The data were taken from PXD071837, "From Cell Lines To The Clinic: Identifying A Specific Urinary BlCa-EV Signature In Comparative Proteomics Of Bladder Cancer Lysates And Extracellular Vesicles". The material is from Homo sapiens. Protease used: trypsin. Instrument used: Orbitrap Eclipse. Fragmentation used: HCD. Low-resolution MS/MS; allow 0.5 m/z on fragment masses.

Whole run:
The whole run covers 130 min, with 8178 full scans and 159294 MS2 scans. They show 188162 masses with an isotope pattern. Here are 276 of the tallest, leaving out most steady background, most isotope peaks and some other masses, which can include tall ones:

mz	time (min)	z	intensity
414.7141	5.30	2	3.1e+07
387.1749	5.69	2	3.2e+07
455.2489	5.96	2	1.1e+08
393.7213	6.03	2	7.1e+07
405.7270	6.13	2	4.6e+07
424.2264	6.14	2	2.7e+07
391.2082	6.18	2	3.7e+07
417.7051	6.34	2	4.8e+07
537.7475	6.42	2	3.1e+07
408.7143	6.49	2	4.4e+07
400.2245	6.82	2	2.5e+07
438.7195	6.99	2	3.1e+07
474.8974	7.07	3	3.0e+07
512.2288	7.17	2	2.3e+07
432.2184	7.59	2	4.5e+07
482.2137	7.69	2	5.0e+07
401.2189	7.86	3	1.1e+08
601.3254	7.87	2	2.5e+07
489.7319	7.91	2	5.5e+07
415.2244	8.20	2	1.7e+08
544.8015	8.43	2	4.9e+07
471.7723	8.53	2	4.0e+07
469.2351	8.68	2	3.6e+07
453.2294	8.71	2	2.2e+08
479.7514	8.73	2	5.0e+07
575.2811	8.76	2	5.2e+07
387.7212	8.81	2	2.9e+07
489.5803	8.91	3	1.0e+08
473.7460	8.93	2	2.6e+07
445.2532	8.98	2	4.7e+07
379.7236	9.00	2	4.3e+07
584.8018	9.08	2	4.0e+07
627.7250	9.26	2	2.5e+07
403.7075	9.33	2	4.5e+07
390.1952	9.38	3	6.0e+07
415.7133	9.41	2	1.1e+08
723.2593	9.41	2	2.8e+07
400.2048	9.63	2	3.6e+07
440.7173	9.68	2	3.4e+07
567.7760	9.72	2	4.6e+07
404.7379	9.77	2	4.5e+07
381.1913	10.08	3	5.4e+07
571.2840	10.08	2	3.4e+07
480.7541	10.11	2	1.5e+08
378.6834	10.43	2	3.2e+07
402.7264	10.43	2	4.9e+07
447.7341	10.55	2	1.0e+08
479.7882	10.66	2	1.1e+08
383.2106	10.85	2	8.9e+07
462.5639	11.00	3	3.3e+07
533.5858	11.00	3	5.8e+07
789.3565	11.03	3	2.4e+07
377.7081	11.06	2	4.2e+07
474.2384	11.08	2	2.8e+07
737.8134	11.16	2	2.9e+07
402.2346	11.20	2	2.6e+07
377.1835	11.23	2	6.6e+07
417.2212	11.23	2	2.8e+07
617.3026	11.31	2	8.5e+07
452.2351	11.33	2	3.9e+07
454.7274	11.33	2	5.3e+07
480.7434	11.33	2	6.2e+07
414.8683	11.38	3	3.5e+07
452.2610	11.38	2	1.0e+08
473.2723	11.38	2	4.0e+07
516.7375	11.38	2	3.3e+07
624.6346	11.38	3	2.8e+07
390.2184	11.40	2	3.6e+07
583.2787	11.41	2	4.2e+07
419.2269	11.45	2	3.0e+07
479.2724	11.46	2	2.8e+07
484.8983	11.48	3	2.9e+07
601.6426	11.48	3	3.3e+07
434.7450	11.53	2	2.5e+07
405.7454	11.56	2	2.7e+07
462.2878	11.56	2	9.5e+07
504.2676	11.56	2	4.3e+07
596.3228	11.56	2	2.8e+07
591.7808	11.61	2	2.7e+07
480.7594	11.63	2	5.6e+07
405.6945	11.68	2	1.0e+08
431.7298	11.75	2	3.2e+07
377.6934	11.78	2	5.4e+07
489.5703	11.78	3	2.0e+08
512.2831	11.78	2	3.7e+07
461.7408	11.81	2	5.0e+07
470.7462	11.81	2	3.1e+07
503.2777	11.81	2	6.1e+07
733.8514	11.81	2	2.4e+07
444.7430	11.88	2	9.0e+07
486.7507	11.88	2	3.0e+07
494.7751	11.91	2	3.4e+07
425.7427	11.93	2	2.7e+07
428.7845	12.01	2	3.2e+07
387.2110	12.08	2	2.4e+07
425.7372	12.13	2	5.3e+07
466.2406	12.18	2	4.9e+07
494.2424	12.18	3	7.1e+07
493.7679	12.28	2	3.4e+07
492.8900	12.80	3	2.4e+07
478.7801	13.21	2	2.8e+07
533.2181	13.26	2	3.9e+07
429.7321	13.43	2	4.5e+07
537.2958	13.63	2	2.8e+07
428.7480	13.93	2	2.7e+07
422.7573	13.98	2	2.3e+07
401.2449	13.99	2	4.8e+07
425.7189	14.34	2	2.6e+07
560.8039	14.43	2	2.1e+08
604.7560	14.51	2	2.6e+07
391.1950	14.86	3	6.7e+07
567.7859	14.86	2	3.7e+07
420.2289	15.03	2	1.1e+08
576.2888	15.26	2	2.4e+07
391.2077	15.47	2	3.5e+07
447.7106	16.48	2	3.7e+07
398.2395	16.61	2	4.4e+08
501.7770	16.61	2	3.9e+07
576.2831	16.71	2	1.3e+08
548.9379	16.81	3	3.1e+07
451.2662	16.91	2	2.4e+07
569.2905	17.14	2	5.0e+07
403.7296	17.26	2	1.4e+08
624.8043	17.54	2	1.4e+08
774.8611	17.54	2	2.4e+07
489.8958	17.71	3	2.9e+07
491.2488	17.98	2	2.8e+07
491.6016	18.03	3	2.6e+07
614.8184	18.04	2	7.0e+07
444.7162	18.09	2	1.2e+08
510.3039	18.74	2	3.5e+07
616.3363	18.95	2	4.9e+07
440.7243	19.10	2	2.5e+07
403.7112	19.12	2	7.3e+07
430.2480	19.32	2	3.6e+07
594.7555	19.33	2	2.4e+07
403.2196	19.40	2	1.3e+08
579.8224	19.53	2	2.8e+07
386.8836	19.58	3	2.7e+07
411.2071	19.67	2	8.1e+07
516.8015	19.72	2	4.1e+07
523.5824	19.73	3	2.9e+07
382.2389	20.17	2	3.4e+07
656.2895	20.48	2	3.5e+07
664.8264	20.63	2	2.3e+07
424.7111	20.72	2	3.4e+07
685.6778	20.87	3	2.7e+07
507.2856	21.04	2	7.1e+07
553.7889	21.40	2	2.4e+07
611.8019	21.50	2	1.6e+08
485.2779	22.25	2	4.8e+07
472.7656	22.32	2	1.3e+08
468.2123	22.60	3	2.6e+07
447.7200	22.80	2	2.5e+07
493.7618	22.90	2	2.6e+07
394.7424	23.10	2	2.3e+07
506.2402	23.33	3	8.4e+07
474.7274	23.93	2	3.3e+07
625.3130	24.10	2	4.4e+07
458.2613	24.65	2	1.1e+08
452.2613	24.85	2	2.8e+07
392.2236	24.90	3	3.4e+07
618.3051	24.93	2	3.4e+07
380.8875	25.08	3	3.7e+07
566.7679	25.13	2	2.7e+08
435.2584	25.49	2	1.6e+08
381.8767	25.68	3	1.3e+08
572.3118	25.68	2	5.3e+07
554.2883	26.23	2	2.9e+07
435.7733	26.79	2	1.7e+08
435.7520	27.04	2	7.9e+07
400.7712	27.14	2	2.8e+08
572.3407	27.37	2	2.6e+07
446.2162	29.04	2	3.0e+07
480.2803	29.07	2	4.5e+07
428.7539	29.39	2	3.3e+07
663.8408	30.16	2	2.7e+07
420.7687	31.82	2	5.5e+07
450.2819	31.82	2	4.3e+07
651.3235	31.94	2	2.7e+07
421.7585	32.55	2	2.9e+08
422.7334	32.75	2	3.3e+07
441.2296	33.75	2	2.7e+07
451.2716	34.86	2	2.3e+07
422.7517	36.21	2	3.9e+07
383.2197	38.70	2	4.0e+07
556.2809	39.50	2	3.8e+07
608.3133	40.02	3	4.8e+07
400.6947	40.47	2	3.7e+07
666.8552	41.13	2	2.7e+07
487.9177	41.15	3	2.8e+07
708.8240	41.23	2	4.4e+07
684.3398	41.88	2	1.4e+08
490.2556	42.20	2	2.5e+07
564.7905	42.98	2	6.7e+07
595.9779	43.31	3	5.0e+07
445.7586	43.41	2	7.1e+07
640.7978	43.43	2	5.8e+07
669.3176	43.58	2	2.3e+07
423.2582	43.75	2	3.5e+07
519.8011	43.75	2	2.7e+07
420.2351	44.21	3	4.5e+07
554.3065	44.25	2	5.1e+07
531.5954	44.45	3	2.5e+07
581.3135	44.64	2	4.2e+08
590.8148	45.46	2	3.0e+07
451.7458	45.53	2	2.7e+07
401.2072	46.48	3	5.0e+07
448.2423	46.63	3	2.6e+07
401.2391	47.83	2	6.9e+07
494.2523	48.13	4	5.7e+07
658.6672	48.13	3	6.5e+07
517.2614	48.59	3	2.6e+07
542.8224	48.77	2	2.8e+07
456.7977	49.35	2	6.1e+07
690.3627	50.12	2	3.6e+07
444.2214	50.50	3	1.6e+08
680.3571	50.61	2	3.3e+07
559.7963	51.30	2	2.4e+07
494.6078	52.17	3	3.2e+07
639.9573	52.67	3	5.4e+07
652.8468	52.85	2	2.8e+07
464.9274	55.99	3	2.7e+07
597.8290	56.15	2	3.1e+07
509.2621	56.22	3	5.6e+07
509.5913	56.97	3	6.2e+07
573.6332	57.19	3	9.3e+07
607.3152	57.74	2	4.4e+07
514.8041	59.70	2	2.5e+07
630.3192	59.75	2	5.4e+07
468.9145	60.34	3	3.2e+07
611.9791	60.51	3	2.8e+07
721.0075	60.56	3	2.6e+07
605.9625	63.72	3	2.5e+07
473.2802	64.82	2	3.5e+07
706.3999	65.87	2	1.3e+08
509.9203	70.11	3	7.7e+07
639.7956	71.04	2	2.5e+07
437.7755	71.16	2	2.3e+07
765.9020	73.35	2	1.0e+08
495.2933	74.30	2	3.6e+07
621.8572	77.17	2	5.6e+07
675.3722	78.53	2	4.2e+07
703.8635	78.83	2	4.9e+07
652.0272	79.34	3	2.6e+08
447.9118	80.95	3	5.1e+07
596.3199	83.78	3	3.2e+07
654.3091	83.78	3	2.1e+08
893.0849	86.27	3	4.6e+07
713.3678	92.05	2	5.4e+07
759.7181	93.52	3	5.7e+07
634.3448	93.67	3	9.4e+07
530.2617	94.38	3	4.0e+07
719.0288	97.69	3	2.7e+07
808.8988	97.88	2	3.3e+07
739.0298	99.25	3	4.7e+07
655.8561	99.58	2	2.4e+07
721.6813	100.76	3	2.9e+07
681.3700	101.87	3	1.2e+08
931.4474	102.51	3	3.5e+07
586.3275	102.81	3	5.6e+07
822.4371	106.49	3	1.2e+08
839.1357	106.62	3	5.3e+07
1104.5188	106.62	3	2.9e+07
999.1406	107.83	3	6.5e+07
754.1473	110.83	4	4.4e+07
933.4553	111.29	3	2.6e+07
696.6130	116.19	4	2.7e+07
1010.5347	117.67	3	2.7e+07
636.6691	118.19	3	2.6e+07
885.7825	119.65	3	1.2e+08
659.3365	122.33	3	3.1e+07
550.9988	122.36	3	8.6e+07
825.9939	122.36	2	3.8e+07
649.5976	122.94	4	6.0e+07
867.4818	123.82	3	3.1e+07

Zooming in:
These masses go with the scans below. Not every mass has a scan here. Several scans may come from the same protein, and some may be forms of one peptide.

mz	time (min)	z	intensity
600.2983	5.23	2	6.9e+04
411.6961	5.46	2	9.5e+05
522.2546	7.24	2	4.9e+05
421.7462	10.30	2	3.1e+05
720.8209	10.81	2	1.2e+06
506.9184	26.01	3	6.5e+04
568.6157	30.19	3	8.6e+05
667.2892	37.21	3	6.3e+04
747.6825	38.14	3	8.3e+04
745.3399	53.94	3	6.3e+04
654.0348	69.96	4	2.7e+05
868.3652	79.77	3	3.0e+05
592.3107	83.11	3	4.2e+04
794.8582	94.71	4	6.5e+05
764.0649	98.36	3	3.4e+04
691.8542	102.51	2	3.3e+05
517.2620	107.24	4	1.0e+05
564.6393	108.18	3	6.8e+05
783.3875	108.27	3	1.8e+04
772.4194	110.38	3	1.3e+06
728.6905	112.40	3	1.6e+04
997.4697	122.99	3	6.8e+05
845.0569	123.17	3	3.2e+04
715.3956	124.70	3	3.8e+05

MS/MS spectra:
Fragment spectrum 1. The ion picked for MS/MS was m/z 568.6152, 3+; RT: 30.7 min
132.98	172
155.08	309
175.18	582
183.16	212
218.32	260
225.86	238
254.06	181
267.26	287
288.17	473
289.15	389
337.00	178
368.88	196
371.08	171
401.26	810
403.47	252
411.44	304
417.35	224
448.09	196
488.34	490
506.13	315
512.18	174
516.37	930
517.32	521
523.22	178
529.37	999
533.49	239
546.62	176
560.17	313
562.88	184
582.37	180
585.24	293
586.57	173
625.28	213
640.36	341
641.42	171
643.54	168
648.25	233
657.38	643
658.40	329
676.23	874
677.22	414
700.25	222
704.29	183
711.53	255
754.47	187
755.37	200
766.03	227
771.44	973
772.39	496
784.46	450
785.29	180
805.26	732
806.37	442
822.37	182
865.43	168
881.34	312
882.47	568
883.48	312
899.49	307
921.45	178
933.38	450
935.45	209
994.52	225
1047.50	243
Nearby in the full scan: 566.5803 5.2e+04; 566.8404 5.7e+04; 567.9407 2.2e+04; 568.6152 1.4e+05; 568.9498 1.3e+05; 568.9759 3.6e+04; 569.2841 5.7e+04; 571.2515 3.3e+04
Possible peptides:
- MREVC(+57.02)EQNQQLLR (99%)
Interpreted peaks: [(175.18, "y1"), (288.17, "y2 or b2"), (401.26, "y3"), (403.47, "b6^2"), (516.37, "b4"), (529.37, "y4"), (562.88, "prec-H2O^3"), (648.25, "a5"), (657.38, "y5"), (658.40, "y5 isotope"), (676.23, "b5"), (677.22, "b5 isotope"), (771.44, "y6"), (772.39, "y6 isotope"), (805.26, "b6"), (806.37, "b6 isotope"), (899.49, "y7"), (933.38, "b7"), (1047.50, "b8")]

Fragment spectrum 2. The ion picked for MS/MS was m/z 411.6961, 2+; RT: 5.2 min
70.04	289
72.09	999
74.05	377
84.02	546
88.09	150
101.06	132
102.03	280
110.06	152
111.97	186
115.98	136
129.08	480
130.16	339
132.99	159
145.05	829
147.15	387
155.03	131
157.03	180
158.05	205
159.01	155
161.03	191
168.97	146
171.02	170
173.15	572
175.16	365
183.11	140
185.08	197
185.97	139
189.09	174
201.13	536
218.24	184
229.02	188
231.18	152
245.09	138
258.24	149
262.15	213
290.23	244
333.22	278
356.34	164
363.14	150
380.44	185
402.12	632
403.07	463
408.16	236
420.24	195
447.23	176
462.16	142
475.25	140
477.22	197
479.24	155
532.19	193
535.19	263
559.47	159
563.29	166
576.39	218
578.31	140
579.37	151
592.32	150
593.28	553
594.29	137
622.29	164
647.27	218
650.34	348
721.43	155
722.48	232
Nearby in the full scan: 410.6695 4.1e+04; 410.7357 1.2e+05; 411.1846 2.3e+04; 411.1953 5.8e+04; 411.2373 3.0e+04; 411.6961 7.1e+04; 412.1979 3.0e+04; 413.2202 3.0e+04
Possible peptides:
- TASTEADK (99%)
Interpreted peaks: [(74.05, "a1"), (129.08, "y1-H2O"), (145.05, "a2"), (147.15, "y1"), (155.03, "b2-H2O"), (173.15, "b2"), (262.15, "y2"), (333.22, "y3"), (462.16, "y4"), (563.29, "y5"), (650.34, "y6"), (721.43, "y7")]

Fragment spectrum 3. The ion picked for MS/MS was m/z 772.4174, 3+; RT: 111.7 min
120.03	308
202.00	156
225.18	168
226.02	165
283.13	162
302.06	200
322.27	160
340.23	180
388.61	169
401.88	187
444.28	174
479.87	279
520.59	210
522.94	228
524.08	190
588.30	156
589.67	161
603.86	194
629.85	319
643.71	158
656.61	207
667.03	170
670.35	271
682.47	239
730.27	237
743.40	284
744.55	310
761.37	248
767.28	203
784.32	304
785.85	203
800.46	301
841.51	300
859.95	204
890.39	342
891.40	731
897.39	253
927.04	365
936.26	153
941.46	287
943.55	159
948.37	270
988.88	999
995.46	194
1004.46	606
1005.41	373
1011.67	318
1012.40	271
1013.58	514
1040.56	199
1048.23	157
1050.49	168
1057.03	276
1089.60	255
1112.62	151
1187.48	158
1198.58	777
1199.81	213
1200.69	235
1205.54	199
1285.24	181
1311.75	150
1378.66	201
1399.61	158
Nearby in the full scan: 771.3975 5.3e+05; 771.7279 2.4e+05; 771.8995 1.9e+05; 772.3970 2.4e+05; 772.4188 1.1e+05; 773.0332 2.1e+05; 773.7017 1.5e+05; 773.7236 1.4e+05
Possible peptides:
- DPLVTMKPGTGTLIINIMSEGK (90%)
Interpreted peaks: [(656.61, "b13^2"), (767.28, "b7-H2O"), (891.40, "y8"), (948.37, "b18^2"), (995.46, "y19^2"), (1004.46, "y9"), (1005.41, "y9 isotope"), (1040.56, "b10"), (1057.03, "b20^2"), (1198.58, "b12"), (1311.75, "b13")]

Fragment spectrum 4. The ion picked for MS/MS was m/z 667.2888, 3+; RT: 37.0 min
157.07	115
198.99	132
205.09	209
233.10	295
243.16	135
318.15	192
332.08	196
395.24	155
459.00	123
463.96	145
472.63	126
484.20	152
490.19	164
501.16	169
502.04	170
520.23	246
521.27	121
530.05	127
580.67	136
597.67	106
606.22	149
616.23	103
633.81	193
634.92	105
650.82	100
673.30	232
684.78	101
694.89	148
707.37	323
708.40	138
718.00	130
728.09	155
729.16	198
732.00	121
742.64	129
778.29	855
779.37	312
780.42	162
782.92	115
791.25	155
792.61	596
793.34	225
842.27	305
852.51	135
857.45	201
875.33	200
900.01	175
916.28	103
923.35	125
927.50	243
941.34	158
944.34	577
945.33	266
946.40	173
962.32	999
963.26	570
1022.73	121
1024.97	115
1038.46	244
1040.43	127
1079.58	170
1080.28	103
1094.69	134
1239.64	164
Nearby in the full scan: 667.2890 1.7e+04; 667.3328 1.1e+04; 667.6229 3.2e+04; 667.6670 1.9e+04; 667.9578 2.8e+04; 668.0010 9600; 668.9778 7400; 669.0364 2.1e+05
Possible peptides:
- EESRDEESPYATSLYHS (99%)
Interpreted peaks: [(243.16, "y2"), (318.15, "a3"), (472.63, "b8-H2O^2"), (484.20, "b4-H2O"), (520.23, "y9^2"), (606.22, "y5"), (707.37, "y6"), (708.40, "y6 isotope"), (778.29, "y7"), (779.37, "y7 isotope"), (875.33, "b7"), (923.35, "y8-H2O"), (941.34, "y8"), (944.34, "b8-H2O"), (945.33, "b8-H2O isotope"), (962.32, "b8"), (963.26, "b8 isotope"), (1038.46, "y9")]

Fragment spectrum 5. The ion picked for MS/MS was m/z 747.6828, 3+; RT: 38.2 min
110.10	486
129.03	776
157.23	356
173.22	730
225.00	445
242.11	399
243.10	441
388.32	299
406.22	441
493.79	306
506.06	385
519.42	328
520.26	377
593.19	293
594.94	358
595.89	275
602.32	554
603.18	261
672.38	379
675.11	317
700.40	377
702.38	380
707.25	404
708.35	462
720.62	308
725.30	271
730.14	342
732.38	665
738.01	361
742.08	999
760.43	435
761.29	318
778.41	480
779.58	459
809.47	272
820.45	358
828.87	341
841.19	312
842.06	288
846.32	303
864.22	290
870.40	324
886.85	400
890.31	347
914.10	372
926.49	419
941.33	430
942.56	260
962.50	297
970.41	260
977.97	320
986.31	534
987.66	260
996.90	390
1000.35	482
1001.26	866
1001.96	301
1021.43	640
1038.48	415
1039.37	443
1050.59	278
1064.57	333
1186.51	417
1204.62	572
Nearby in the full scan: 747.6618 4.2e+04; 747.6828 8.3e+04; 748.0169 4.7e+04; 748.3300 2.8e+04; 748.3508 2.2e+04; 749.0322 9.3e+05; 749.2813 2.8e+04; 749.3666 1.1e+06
Against scan 4, the neutral mass is about 241.18 Da heavier. Recurring here: that scan's y2, y6, y7, y8 and y9.
Possible peptides:
- LKEESRDEESPYATSLYHS (99%)
Interpreted peaks: [(110.10, "immonium H"), (242.11, "b2"), (243.10, "y2"), (388.32, "y3-H2O"), (406.22, "y3"), (519.42, "y4"), (593.19, "b10-H2O^2"), (602.32, "b10^2"), (707.25, "y6"), (725.30, "b6-H2O"), (732.38, "b12^2"), (778.41, "y7"), (809.47, "b14-H2O^2"), (941.33, "y8"), (970.41, "b8-NH3"), (987.66, "b8"), (1000.35, "y17^2 or b17^2"), (1038.48, "y9"), (1064.57, "y18^2")]

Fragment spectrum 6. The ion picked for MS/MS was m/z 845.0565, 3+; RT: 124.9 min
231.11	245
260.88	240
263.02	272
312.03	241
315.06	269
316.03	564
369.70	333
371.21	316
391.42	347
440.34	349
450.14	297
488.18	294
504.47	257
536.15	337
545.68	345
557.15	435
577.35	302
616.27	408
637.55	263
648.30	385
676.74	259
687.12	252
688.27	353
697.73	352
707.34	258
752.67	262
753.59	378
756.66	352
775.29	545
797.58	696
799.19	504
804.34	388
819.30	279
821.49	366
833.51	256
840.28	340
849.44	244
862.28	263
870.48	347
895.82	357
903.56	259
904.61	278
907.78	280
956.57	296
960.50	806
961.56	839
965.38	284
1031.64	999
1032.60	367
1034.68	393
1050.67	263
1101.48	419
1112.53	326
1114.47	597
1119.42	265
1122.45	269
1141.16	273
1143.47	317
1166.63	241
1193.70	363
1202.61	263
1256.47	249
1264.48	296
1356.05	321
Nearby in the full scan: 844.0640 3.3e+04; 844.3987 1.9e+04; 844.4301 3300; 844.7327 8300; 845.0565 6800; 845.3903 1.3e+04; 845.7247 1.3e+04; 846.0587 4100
Possible peptides:
- ANEPTHFTVDC(+57.02)TEAGEGDVSVGIK (90%)
Interpreted peaks: [(315.06, "b3"), (450.14, "b8^2"), (557.15, "b10^2"), (797.58, "b7"), (821.49, "y23^3"), (903.56, "y9"), (960.50, "y10"), (1031.64, "y11"), (1032.60, "y11 isotope"), (1050.67, "b20-H2O^2"), (1112.53, "b10")]

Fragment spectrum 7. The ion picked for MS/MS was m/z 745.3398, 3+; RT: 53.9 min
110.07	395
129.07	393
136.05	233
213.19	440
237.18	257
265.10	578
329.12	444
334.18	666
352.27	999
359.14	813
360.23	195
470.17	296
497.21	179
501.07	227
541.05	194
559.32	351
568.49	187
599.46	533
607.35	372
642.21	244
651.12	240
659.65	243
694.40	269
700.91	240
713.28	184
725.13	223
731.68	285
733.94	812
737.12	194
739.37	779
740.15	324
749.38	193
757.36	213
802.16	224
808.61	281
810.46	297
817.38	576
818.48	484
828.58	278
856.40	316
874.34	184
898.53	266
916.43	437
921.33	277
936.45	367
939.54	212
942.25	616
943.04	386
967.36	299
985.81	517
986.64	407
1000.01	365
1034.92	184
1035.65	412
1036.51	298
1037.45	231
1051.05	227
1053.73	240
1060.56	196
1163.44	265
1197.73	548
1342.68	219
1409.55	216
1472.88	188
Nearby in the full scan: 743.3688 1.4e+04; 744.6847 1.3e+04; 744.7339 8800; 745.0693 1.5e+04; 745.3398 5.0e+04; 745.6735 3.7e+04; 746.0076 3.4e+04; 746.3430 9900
Possible peptides:
- (+27.99)-VHSPSGAVEEC(+57.02)HVSELEPDK (85%)
Interpreted peaks: [(110.07, "immonium H"), (129.07, "y1-H2O"), (237.18, "a2"), (265.10, "b2"), (352.27, "b3"), (359.14, "y3"), (360.23, "y3 isotope"), (470.17, "y4-H2O"), (607.35, "y10^2"), (659.65, "b12^2"), (713.28, "y6-NH3"), (739.37, "prec-H2O^3"), (808.61, "b15-H2O^2"), (817.38, "y7"), (874.34, "b9-H2O or b16^2"), (898.53, "y8-H2O"), (916.43, "y8"), (942.25, "y17^2"), (985.81, "y18^2"), (1035.65, "b19-H2O^2"), (1163.44, "b11-H2O"), (1342.68, "y11")]

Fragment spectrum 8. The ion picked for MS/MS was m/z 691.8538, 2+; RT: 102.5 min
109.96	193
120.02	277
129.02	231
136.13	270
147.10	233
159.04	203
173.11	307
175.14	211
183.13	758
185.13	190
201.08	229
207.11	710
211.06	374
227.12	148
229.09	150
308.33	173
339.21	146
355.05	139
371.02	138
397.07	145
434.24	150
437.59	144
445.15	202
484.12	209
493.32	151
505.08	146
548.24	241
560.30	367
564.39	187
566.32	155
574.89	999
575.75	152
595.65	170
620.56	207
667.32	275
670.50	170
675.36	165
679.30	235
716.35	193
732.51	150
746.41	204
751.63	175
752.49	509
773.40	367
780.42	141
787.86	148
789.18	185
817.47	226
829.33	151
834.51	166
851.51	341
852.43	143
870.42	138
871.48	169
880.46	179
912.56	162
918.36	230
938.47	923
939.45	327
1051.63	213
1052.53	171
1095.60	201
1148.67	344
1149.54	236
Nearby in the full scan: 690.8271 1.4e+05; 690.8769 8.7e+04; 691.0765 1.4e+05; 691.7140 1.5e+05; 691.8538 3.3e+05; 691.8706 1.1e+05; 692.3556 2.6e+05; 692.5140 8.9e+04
Possible peptides:
- SFPLWYEEALK (99%)
Interpreted peaks: [(120.02, "immonium F"), (136.13, "immonium Y"), (147.10, "y1"), (159.04, "immonium W"), (207.11, "a2"), (574.89, "y9^2"), (752.49, "y6"), (938.47, "y7"), (939.45, "y7 isotope"), (1051.63, "y8"), (1095.60, "a9"), (1148.67, "y9"), (1149.54, "y9 isotope")]

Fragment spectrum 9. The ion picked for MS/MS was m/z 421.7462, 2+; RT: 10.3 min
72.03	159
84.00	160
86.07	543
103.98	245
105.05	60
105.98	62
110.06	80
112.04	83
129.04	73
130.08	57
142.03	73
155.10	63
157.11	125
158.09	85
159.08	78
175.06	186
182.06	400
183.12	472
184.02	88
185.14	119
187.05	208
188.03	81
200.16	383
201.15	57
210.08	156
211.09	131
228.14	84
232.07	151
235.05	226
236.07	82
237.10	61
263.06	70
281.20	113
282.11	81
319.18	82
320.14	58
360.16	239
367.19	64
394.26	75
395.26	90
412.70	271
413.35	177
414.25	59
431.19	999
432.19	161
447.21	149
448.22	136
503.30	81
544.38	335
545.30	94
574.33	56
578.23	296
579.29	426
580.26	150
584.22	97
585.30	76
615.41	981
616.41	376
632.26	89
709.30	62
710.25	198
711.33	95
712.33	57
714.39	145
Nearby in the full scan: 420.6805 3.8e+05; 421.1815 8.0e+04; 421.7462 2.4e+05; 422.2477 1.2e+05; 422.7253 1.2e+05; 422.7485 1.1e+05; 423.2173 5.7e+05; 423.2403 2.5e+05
Possible peptides:
- QVALAQGR (99%)
Interpreted peaks: [(72.03, "immonium V"), (86.07, "immonium L/I"), (157.11, "y1-H2O"), (175.06, "y1"), (200.16, "a2"), (210.08, "b2-H2O"), (228.14, "b2"), (232.07, "y2"), (281.20, "b3-H2O"), (360.16, "y3"), (394.26, "b4-H2O"), (395.26, "b4-NH3"), (412.70, "prec-H2O^2"), (431.19, "y4"), (432.19, "y4 isotope"), (544.38, "y5"), (545.30, "y5 isotope"), (615.41, "y6"), (616.41, "y6 isotope"), (714.39, "y7")]

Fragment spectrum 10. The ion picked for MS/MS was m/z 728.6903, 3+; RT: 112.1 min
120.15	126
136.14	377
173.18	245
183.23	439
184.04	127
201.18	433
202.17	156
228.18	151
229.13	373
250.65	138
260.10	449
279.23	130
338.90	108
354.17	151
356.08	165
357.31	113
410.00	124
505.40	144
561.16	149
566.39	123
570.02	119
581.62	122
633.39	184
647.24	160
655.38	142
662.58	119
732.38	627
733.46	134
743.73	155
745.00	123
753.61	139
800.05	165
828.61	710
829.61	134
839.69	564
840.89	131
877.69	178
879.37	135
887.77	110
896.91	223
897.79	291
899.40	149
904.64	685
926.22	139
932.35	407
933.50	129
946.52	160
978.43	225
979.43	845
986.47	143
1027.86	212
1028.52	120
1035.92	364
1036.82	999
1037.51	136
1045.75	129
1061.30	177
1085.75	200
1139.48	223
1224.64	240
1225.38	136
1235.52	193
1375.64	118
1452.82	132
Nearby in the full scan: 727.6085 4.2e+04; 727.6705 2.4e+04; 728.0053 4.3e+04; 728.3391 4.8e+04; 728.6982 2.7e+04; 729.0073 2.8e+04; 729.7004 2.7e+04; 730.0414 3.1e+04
Possible peptides:
- LDYDSMEREIAEPLFDLK (99%)
Interpreted peaks: [(120.15, "immonium F"), (136.14, "immonium Y"), (201.18, "a2"), (229.13, "b2"), (260.10, "y2"), (561.16, "b9-H2O^2"), (662.58, "b11^2"), (732.38, "y6"), (733.46, "y6 isotope"), (839.69, "y14^2"), (932.35, "y8"), (933.50, "y8 isotope"), (978.43, "y16^2"), (1028.52, "y9-NH3"), (1035.92, "y17^2"), (1139.48, "b9"), (1235.52, "b10-NH3")]

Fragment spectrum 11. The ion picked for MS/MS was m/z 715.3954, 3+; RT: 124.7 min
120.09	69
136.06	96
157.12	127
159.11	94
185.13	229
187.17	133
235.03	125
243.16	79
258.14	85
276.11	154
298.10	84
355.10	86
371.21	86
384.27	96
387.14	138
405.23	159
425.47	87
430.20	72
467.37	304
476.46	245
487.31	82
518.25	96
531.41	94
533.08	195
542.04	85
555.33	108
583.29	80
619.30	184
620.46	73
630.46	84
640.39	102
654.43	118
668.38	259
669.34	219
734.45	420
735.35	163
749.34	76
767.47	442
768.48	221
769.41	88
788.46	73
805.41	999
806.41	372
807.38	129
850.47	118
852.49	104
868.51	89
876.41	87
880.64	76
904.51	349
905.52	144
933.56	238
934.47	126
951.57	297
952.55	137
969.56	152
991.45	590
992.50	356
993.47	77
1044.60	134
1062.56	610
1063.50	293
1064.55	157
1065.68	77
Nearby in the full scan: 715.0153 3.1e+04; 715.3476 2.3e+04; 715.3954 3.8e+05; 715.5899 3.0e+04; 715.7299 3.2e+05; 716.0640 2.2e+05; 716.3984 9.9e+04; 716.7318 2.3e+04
Possible peptides:
- LALEQLVTTIASVADTIEEK (99%)
Interpreted peaks: [(157.12, "a2"), (185.13, "b2"), (258.14, "y2-H2O"), (276.11, "y2"), (298.10, "b3"), (387.14, "y3-H2O"), (405.23, "y3"), (518.25, "y4"), (542.04, "b10^2"), (555.33, "b5"), (619.30, "y5"), (620.46, "y5 isotope"), (640.39, "a6"), (668.38, "b6"), (734.45, "y6"), (735.35, "y6 isotope"), (749.34, "b7-H2O"), (767.47, "b7"), (768.48, "b7 isotope"), (788.46, "y7-NH3"), (805.41, "y7"), (806.41, "y7 isotope"), (850.47, "b8-H2O or y16-H2O^2"), (868.51, "b8"), (904.51, "y8"), (905.52, "y8 isotope"), (951.57, "b9-H2O"), (969.56, "b9"), (991.45, "y9"), (992.50, "y9 isotope"), (1062.56, "y10"), (1063.50, "y10 isotope")]

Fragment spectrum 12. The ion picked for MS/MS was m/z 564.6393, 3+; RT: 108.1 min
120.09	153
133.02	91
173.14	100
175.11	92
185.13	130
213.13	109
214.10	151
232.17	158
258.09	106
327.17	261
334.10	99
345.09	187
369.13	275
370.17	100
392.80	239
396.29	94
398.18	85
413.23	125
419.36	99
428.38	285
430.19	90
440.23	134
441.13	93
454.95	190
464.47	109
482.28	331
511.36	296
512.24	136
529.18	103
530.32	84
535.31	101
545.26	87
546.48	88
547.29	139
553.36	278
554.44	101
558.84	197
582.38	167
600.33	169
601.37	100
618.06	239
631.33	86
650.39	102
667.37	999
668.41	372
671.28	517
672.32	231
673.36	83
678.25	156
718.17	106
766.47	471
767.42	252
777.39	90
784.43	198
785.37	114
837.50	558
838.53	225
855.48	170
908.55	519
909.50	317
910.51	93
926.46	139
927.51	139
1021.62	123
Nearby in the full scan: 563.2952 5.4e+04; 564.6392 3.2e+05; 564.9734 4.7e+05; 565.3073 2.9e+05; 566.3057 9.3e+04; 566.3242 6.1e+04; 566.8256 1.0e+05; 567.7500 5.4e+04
Possible peptides:
- C(+57.02)PSIAAAIAAVNALHGR (99%)
Interpreted peaks: [(133.02, "a1"), (175.11, "y1"), (185.13, "y3^2"), (232.17, "y2"), (258.09, "b2"), (327.17, "b3-H2O"), (345.09, "b3"), (369.13, "y3"), (370.17, "y3 isotope"), (392.80, "b8^2"), (419.36, "y8^2 or b9-H2O^2"), (428.38, "b9^2"), (430.19, "a4"), (440.23, "b4-H2O"), (454.95, "y9^2 or b10-H2O^2"), (482.28, "y4"), (529.18, "b5"), (535.31, "y5-H2O"), (547.29, "y11^2"), (553.36, "y5"), (554.44, "y5 isotope"), (558.84, "prec-H2O^3"), (582.38, "y12^2 or b6-H2O"), (600.33, "b6"), (618.06, "y13^2"), (650.39, "y6-NH3"), (667.37, "y6"), (668.41, "y6 isotope"), (671.28, "b7"), (672.32, "b7 isotope"), (718.17, "y15^2"), (766.47, "y7"), (767.42, "y7 isotope"), (784.43, "b8"), (785.37, "b8 isotope"), (837.50, "y8"), (838.53, "y8 isotope"), (855.48, "b9"), (908.55, "y9"), (909.50, "y9 isotope"), (926.46, "b10"), (1021.62, "y10")]

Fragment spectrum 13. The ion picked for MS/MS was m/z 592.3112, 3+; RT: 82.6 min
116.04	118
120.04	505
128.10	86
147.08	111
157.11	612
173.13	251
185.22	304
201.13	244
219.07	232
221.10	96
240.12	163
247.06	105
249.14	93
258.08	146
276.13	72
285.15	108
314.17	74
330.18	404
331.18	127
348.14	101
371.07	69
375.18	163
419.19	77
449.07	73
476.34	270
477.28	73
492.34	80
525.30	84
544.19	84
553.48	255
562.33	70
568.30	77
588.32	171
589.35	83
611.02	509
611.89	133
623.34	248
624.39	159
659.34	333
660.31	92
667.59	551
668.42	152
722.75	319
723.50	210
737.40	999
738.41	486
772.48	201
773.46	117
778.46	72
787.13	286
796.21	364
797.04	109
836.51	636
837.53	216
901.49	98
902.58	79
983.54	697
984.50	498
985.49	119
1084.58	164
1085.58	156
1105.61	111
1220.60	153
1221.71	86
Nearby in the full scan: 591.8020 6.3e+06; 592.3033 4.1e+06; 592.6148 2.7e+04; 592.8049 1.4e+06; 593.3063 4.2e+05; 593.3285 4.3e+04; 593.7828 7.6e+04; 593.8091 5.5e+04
Possible peptides:
- ALEQLN(+0.98)GFELAGRPMK (90%)
Interpreted peaks: [(120.04, "immonium F"), (147.08, "y1"), (157.11, "a2"), (185.22, "b2"), (314.17, "b3"), (330.18, "y6^2"), (375.18, "y3"), (553.48, "y10^2"), (588.32, "y5"), (589.35, "y5 isotope"), (611.02, "y11^2"), (659.34, "y6"), (660.31, "y6 isotope"), (667.59, "y12^2"), (772.48, "y7"), (773.46, "y7 isotope"), (787.13, "y14-H2O^2"), (796.21, "y14^2"), (901.49, "y8"), (1105.61, "y10"), (1220.60, "y11"), (1221.71, "y11 isotope")]

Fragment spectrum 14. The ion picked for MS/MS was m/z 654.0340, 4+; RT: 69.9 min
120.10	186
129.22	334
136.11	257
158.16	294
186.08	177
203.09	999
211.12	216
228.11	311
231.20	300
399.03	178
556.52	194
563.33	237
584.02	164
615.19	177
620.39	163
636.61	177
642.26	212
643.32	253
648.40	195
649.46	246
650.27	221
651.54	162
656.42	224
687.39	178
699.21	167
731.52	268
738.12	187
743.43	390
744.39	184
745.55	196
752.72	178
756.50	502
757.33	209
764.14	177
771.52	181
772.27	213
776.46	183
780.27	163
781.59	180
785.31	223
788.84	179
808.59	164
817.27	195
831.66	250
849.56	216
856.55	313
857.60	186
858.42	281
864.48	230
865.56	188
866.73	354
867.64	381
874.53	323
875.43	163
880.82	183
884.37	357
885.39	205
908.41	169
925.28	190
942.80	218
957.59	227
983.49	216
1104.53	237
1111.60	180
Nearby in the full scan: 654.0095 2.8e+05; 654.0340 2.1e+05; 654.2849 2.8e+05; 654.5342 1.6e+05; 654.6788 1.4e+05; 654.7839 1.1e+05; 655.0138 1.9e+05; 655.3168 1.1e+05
Possible peptides:
- ANEPTHFTVDC(+57.02)TEAGEGDVS(+79.97)VGIK (85%)
Interpreted peaks: [(120.10, "immonium F"), (129.22, "y1-H2O"), (158.16, "a2 or b3^2"), (186.08, "b2"), (687.39, "b12^2"), (756.50, "y8-H3PO4"), (757.33, "y8-H3PO4 isotope"), (780.27, "b7-NH3 or y7-NH3"), (858.42, "y16^2"), (880.82, "b16^2"), (957.59, "b18-H2O^2"), (983.49, "y9"), (1111.60, "y11")]

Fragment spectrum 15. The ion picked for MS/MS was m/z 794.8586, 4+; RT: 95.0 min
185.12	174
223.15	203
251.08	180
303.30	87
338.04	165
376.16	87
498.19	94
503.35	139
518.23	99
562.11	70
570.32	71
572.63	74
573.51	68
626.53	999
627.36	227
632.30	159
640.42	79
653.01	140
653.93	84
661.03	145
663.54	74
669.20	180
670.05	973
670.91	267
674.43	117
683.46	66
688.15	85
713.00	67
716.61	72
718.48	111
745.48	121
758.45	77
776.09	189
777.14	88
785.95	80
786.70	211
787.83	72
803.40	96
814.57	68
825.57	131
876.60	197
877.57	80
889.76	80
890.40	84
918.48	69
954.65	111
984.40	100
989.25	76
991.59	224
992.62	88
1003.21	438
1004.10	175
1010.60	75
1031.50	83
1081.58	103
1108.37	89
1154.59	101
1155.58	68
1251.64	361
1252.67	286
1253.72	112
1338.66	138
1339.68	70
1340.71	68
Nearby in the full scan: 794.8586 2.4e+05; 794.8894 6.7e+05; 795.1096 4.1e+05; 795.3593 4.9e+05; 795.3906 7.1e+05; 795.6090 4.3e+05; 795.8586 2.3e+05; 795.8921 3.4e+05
Possible peptides:
- (-17.03)-QLSSNSHPKHC(+57.02)KYSISSSC(+57.02)SSSGDSGGVPR (70%)
Interpreted peaks: [(503.35, "y11^2"), (626.53, "y13^2"), (670.05, "y14^2"), (776.09, "b13^2"), (918.48, "y10"), (1081.58, "b10-H2O"), (1108.37, "y21^2")]

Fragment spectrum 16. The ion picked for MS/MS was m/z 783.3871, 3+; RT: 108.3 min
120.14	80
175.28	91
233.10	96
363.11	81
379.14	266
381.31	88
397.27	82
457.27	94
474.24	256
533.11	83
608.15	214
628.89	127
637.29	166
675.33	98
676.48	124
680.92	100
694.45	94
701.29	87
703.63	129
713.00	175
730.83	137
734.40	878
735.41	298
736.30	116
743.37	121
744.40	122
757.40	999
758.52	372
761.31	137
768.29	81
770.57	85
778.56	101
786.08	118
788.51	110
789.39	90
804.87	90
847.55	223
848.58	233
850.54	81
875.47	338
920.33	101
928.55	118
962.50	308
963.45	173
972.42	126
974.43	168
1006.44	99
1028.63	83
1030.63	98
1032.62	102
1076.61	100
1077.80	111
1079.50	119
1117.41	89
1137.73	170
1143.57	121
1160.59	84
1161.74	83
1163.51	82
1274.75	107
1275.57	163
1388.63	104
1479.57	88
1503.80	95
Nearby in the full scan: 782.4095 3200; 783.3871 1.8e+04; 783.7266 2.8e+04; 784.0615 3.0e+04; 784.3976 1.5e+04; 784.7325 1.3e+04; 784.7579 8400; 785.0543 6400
Possible peptides:
- SRGVGVFGDMAQDTGIPADIWR (90%)
Interpreted peaks: [(120.14, "immonium F"), (175.28, "y1"), (457.27, "b5"), (474.24, "y3"), (730.83, "b15-H2O^2"), (743.37, "b8-NH3"), (757.40, "y6"), (758.52, "y6 isotope"), (875.47, "b9"), (1006.44, "b10"), (1028.63, "y9"), (1143.57, "y10")]

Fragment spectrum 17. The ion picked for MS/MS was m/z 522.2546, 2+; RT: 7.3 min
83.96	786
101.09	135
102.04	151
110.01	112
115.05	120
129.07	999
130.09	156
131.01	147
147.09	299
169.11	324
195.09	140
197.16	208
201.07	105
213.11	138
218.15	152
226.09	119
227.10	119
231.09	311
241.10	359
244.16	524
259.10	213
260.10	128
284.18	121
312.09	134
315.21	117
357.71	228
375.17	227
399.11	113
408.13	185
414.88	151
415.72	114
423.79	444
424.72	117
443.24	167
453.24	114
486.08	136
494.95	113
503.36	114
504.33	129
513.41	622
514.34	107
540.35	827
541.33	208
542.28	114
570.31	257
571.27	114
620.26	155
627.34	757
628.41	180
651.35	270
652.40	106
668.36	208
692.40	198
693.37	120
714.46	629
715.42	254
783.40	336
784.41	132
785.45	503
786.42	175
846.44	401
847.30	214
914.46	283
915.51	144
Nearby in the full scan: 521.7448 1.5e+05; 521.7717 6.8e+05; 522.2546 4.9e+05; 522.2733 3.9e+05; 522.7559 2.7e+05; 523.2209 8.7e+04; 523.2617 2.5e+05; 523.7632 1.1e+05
Possible peptides:
- EEAHTTDLK (99%)
Interpreted peaks: [(102.04, "a1"), (110.01, "immonium H"), (129.07, "y1-H2O"), (147.09, "y1"), (231.09, "a2"), (241.10, "b2-H2O"), (259.10, "b2"), (312.09, "b3-H2O"), (357.71, "y6^2"), (375.17, "y3"), (513.41, "prec-H2O^2"), (651.35, "b6-H2O"), (652.40, "b6-H2O isotope"), (714.46, "y6"), (715.42, "y6 isotope"), (785.45, "y7"), (786.42, "y7 isotope"), (914.46, "y8"), (915.51, "y8 isotope")]

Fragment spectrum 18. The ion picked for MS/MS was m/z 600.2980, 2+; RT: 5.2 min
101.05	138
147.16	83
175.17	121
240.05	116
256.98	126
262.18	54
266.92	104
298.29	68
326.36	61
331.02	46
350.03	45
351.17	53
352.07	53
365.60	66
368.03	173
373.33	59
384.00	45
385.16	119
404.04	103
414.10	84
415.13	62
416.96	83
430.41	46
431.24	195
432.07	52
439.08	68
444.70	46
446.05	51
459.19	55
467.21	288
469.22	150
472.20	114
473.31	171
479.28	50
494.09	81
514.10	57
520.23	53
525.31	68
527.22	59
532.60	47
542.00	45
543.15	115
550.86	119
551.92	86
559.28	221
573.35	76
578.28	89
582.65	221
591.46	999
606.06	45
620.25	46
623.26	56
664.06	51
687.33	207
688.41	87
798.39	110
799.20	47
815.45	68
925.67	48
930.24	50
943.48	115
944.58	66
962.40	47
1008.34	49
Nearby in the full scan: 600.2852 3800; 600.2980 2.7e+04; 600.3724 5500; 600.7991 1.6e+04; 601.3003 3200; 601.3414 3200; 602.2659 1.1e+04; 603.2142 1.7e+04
Possible peptides:
- QQQQQQQQR (99%)
Interpreted peaks: [(101.05, "a1"), (175.17, "y1"), (240.05, "b2-NH3"), (256.98, "b2"), (368.03, "b3-NH3"), (385.16, "b3"), (414.10, "y3-NH3"), (431.24, "y3"), (432.07, "y3 isotope"), (472.20, "y7^2"), (559.28, "y4"), (591.46, "prec-H2O^2"), (623.26, "b5-H2O"), (687.33, "y5"), (688.41, "y5 isotope"), (798.39, "y6-NH3"), (799.20, "y6-NH3 isotope"), (815.45, "y6"), (943.48, "y7"), (944.58, "y7 isotope"), (1008.34, "b8-NH3")]

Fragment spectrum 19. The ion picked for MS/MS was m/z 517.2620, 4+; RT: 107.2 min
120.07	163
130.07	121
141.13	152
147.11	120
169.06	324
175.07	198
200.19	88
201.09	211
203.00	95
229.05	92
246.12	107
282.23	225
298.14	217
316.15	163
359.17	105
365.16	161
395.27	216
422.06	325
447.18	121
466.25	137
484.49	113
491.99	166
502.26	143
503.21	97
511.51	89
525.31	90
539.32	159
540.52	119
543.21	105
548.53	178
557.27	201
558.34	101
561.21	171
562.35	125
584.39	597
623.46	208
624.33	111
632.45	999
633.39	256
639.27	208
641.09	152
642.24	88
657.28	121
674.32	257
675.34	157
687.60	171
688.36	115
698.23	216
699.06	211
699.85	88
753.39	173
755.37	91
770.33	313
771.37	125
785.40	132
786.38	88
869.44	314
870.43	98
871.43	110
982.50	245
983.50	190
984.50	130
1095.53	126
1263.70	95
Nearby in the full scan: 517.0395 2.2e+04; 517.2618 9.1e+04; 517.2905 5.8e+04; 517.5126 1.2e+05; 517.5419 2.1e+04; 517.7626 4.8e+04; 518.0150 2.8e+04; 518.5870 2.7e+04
Possible peptides:
- DSIMNIEPAILVMHHSMK (99%)
Interpreted peaks: [(130.07, "y1-NH3"), (147.11, "y1"), (175.07, "a2"), (203.00, "b2"), (298.14, "b3-H2O"), (316.15, "b3"), (365.16, "y3"), (422.06, "y11^3"), (447.18, "b4"), (491.99, "y8^2"), (502.26, "y4"), (543.21, "b5-H2O or b10^2"), (548.53, "y9^2"), (561.21, "b5"), (623.46, "y11-H2O^2"), (632.45, "y11^2"), (639.27, "y5"), (657.28, "b6-NH3"), (674.32, "b6"), (753.39, "y13^2 or y6-NH3"), (770.33, "y6"), (771.37, "y6 isotope"), (785.40, "b7-H2O"), (869.44, "y7"), (870.43, "y7 isotope"), (982.50, "y8"), (983.50, "y8 isotope"), (1095.53, "y9"), (1263.70, "y11")]

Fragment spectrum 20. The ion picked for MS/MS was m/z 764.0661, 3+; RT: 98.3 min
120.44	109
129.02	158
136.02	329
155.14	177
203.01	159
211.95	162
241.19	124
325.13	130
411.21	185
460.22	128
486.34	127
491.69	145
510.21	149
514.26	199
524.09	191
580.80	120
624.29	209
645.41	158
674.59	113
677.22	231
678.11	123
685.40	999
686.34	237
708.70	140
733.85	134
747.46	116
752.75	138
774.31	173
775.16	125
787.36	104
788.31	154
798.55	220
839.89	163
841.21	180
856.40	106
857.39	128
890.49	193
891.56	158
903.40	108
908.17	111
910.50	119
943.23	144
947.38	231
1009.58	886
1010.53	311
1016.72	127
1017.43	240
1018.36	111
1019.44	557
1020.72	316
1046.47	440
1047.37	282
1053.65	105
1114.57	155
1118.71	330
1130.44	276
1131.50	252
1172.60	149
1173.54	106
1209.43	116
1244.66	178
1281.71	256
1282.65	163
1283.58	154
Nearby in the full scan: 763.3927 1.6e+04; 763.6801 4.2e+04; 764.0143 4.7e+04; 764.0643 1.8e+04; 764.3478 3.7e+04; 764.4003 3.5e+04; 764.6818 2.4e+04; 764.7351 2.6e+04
Possible peptides:
- RLLSSGFEEVYPNLPADVQR (90%)
Interpreted peaks: [(136.02, "immonium Y"), (510.21, "b9^2"), (685.40, "y6"), (686.34, "y6 isotope"), (798.55, "y7"), (890.49, "b8"), (1009.58, "y9"), (1010.53, "y9 isotope"), (1019.44, "b9"), (1118.71, "b10"), (1172.60, "y10"), (1173.54, "y10 isotope"), (1281.71, "b11"), (1282.65, "b11 isotope")]

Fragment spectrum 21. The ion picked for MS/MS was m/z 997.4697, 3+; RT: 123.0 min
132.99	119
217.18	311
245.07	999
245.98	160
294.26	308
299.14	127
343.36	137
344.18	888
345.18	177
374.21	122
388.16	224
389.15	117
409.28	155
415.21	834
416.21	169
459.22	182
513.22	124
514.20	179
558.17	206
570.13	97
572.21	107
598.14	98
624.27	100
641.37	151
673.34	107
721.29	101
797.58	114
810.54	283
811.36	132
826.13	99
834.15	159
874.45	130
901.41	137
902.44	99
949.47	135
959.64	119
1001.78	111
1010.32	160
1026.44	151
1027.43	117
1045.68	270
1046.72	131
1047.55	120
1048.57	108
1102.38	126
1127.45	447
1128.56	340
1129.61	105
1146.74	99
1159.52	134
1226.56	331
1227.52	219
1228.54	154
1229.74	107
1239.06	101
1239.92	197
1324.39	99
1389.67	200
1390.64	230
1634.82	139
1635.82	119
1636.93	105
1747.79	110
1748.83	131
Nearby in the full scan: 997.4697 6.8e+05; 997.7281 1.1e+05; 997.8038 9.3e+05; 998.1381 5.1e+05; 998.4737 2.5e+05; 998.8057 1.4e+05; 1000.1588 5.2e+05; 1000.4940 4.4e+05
Possible peptides:
- DEVAVC(+57.02)NLASLALNMYVTSEHTYDFK (99%)
Interpreted peaks: [(217.18, "a2"), (245.07, "b2"), (294.26, "y2"), (344.18, "b3"), (409.28, "y3"), (415.21, "b4"), (416.21, "b4 isotope"), (514.20, "b5"), (572.21, "y4"), (673.34, "y5"), (810.54, "y6"), (811.36, "y6 isotope"), (874.45, "y14^2"), (901.41, "b8"), (902.44, "b8 isotope"), (1010.32, "y17^2"), (1026.44, "y8"), (1027.43, "y8 isotope"), (1045.68, "y18^2"), (1102.38, "y19^2"), (1127.45, "y9"), (1128.56, "y9 isotope"), (1159.52, "b21^2 or y20^2"), (1226.56, "y10"), (1227.52, "y10 isotope"), (1239.06, "y21^2"), (1324.39, "y23^2"), (1389.67, "y11"), (1634.82, "y13"), (1635.82, "y13 isotope"), (1747.79, "y14"), (1748.83, "y14 isotope")]

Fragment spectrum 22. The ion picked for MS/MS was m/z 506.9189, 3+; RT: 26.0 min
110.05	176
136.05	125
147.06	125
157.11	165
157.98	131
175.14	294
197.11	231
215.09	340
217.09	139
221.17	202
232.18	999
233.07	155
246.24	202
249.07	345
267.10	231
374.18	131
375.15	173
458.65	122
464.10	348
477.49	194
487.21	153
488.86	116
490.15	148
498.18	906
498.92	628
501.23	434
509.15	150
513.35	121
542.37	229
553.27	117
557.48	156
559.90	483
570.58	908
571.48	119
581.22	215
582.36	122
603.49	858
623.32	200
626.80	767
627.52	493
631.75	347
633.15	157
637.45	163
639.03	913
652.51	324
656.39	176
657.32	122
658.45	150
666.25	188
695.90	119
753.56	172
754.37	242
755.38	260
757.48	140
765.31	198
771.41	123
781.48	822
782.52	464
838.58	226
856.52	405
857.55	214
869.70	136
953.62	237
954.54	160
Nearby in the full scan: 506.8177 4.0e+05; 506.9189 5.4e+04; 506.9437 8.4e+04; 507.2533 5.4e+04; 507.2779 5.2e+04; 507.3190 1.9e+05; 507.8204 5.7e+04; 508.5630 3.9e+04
Possible peptides:
- ELASTERELDEAR (99%)
Interpreted peaks: [(175.14, "y1"), (215.09, "a2"), (246.24, "y2"), (375.15, "y3"), (464.10, "y12^3"), (501.23, "prec-H2O^3"), (559.90, "y9^2"), (603.49, "y5"), (637.45, "b11^2"), (639.03, "y11^2")]

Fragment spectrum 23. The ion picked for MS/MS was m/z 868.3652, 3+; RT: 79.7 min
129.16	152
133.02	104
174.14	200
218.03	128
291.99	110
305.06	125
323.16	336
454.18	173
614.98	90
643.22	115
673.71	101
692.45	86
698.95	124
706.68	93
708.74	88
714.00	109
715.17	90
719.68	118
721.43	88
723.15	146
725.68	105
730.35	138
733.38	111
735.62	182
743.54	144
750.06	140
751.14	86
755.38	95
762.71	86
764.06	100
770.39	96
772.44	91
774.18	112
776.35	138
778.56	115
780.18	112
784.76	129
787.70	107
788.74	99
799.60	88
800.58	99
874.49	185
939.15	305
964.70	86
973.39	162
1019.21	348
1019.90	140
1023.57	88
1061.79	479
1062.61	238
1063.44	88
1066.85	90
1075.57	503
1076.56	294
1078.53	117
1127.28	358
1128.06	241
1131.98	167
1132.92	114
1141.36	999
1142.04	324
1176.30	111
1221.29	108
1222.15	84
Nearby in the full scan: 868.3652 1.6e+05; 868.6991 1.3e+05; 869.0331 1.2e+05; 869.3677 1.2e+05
Possible peptides:
- ERNTAAMVC(+57.02)SLENRDEC(+57.02)LMC(+57.02)GS (90%)
Interpreted peaks: [(305.06, "y3-H2O"), (323.16, "y3"), (454.18, "y4"), (643.22, "b6"), (874.49, "b15^2"), (939.15, "b16^2"), (1019.21, "b17^2"), (1075.57, "b18^2"), (1127.28, "y9"), (1141.36, "b19^2"), (1221.29, "b20^2")]

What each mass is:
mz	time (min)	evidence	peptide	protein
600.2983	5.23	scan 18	QQQQQQQQR	ARID1A (or a close relative)
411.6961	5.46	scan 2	TASTEADK	THOP1
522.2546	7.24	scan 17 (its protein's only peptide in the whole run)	EEAHTTDLK	CTTNBP2 (rests on one peptide)
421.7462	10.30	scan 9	QVALAQGR	FHOD1
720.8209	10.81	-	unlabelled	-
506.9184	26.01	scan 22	ELASTERELDEAR	LIX1L
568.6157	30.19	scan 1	MREVC(+57.02)EQNQQLLR	KIF4A
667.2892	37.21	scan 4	EESRDEESPYATSLYHS	LYSMD2
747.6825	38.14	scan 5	LKEESRDEESPYATSLYHS	LYSMD2
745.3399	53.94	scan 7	(+27.99)-VHSPSGAVEEC(+57.02)HVSELEPDK	FLNB
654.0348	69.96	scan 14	ANEPTHFTVDC(+57.02)TEAGEGDVS(+79.97)VGIK	FLNB
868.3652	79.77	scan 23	ERNTAAMVC(+57.02)SLENRDEC(+57.02)LMC(+57.02)GS	RRM1
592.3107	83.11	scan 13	ALEQLN(+0.98)GFELAGRPMK	RBM39
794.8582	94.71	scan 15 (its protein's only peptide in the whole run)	(-17.03)-QLSSNSHPKHC(+57.02)KYSISSSC(+57.02)SSSGDSGGVPR (uncertain)	ADCY9, if the peptide is right (rests on one peptide)
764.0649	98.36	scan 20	RLLSSGFEEVYPNLPADVQR	RANBP6
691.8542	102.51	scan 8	SFPLWYEEALK	MAGEA10
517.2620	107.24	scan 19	DSIMNIEPAILVMHHSMK	INTS3
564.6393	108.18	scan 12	C(+57.02)PSIAAAIAAVNALHGR	RBM39
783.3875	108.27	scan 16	SRGVGVFGDMAQDTGIPADIWR	MARS1
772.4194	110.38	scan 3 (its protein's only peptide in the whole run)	DPLVTMKPGTGTLIINIMSEGK	NRCAM (rests on one peptide)
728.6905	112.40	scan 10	LDYDSMEREIAEPLFDLK	FHOD1
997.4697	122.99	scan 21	DEVAVC(+57.02)NLASLALNMYVTSEHTYDFK	RRM1
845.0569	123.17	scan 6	ANEPTHFTVDC(+57.02)TEAGEGDVSVGIK	FLNB
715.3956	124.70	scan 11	LALEQLVTTIASVADTIEEK	RANBP6

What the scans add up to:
- Scans 4 and 5: 2 peptides of LysM and putative peptidoglycan-binding domain-containing protein 2 (LYSMD2, Q8IV50). These scans cover residues 197-215 of its 215 residues.
- Scans 6, 7 and 14: 2 peptides of Filamin-B (FLNB, O75369). These scans cover residues 759-782 and 2323-2342 of its 2602 residues.
- Scans 9 and 10: 2 peptides of FH1/FH2 domain-containing protein 1 (FHOD1, Q9Y613). These scans cover residues 455-462 and 788-805 of its 1164 residues.
- Scans 11 and 20: 2 peptides of Ran-binding protein 6 (RANBP6, O60518). These scans cover residues 76-95 and 515-534 of its 1105 residues.
- Scans 12 and 13: 2 peptides of RNA-binding protein 39 (RBM39, Q14498). These scans cover residues 307-322 and 478-494 of its 530 residues.
- Scans 21 and 23: 2 peptides of Ribonucleoside-diphosphate reductase large subunit (RRM1, P23921). These scans cover residues 439-464 and 771-792 of its 792 residues.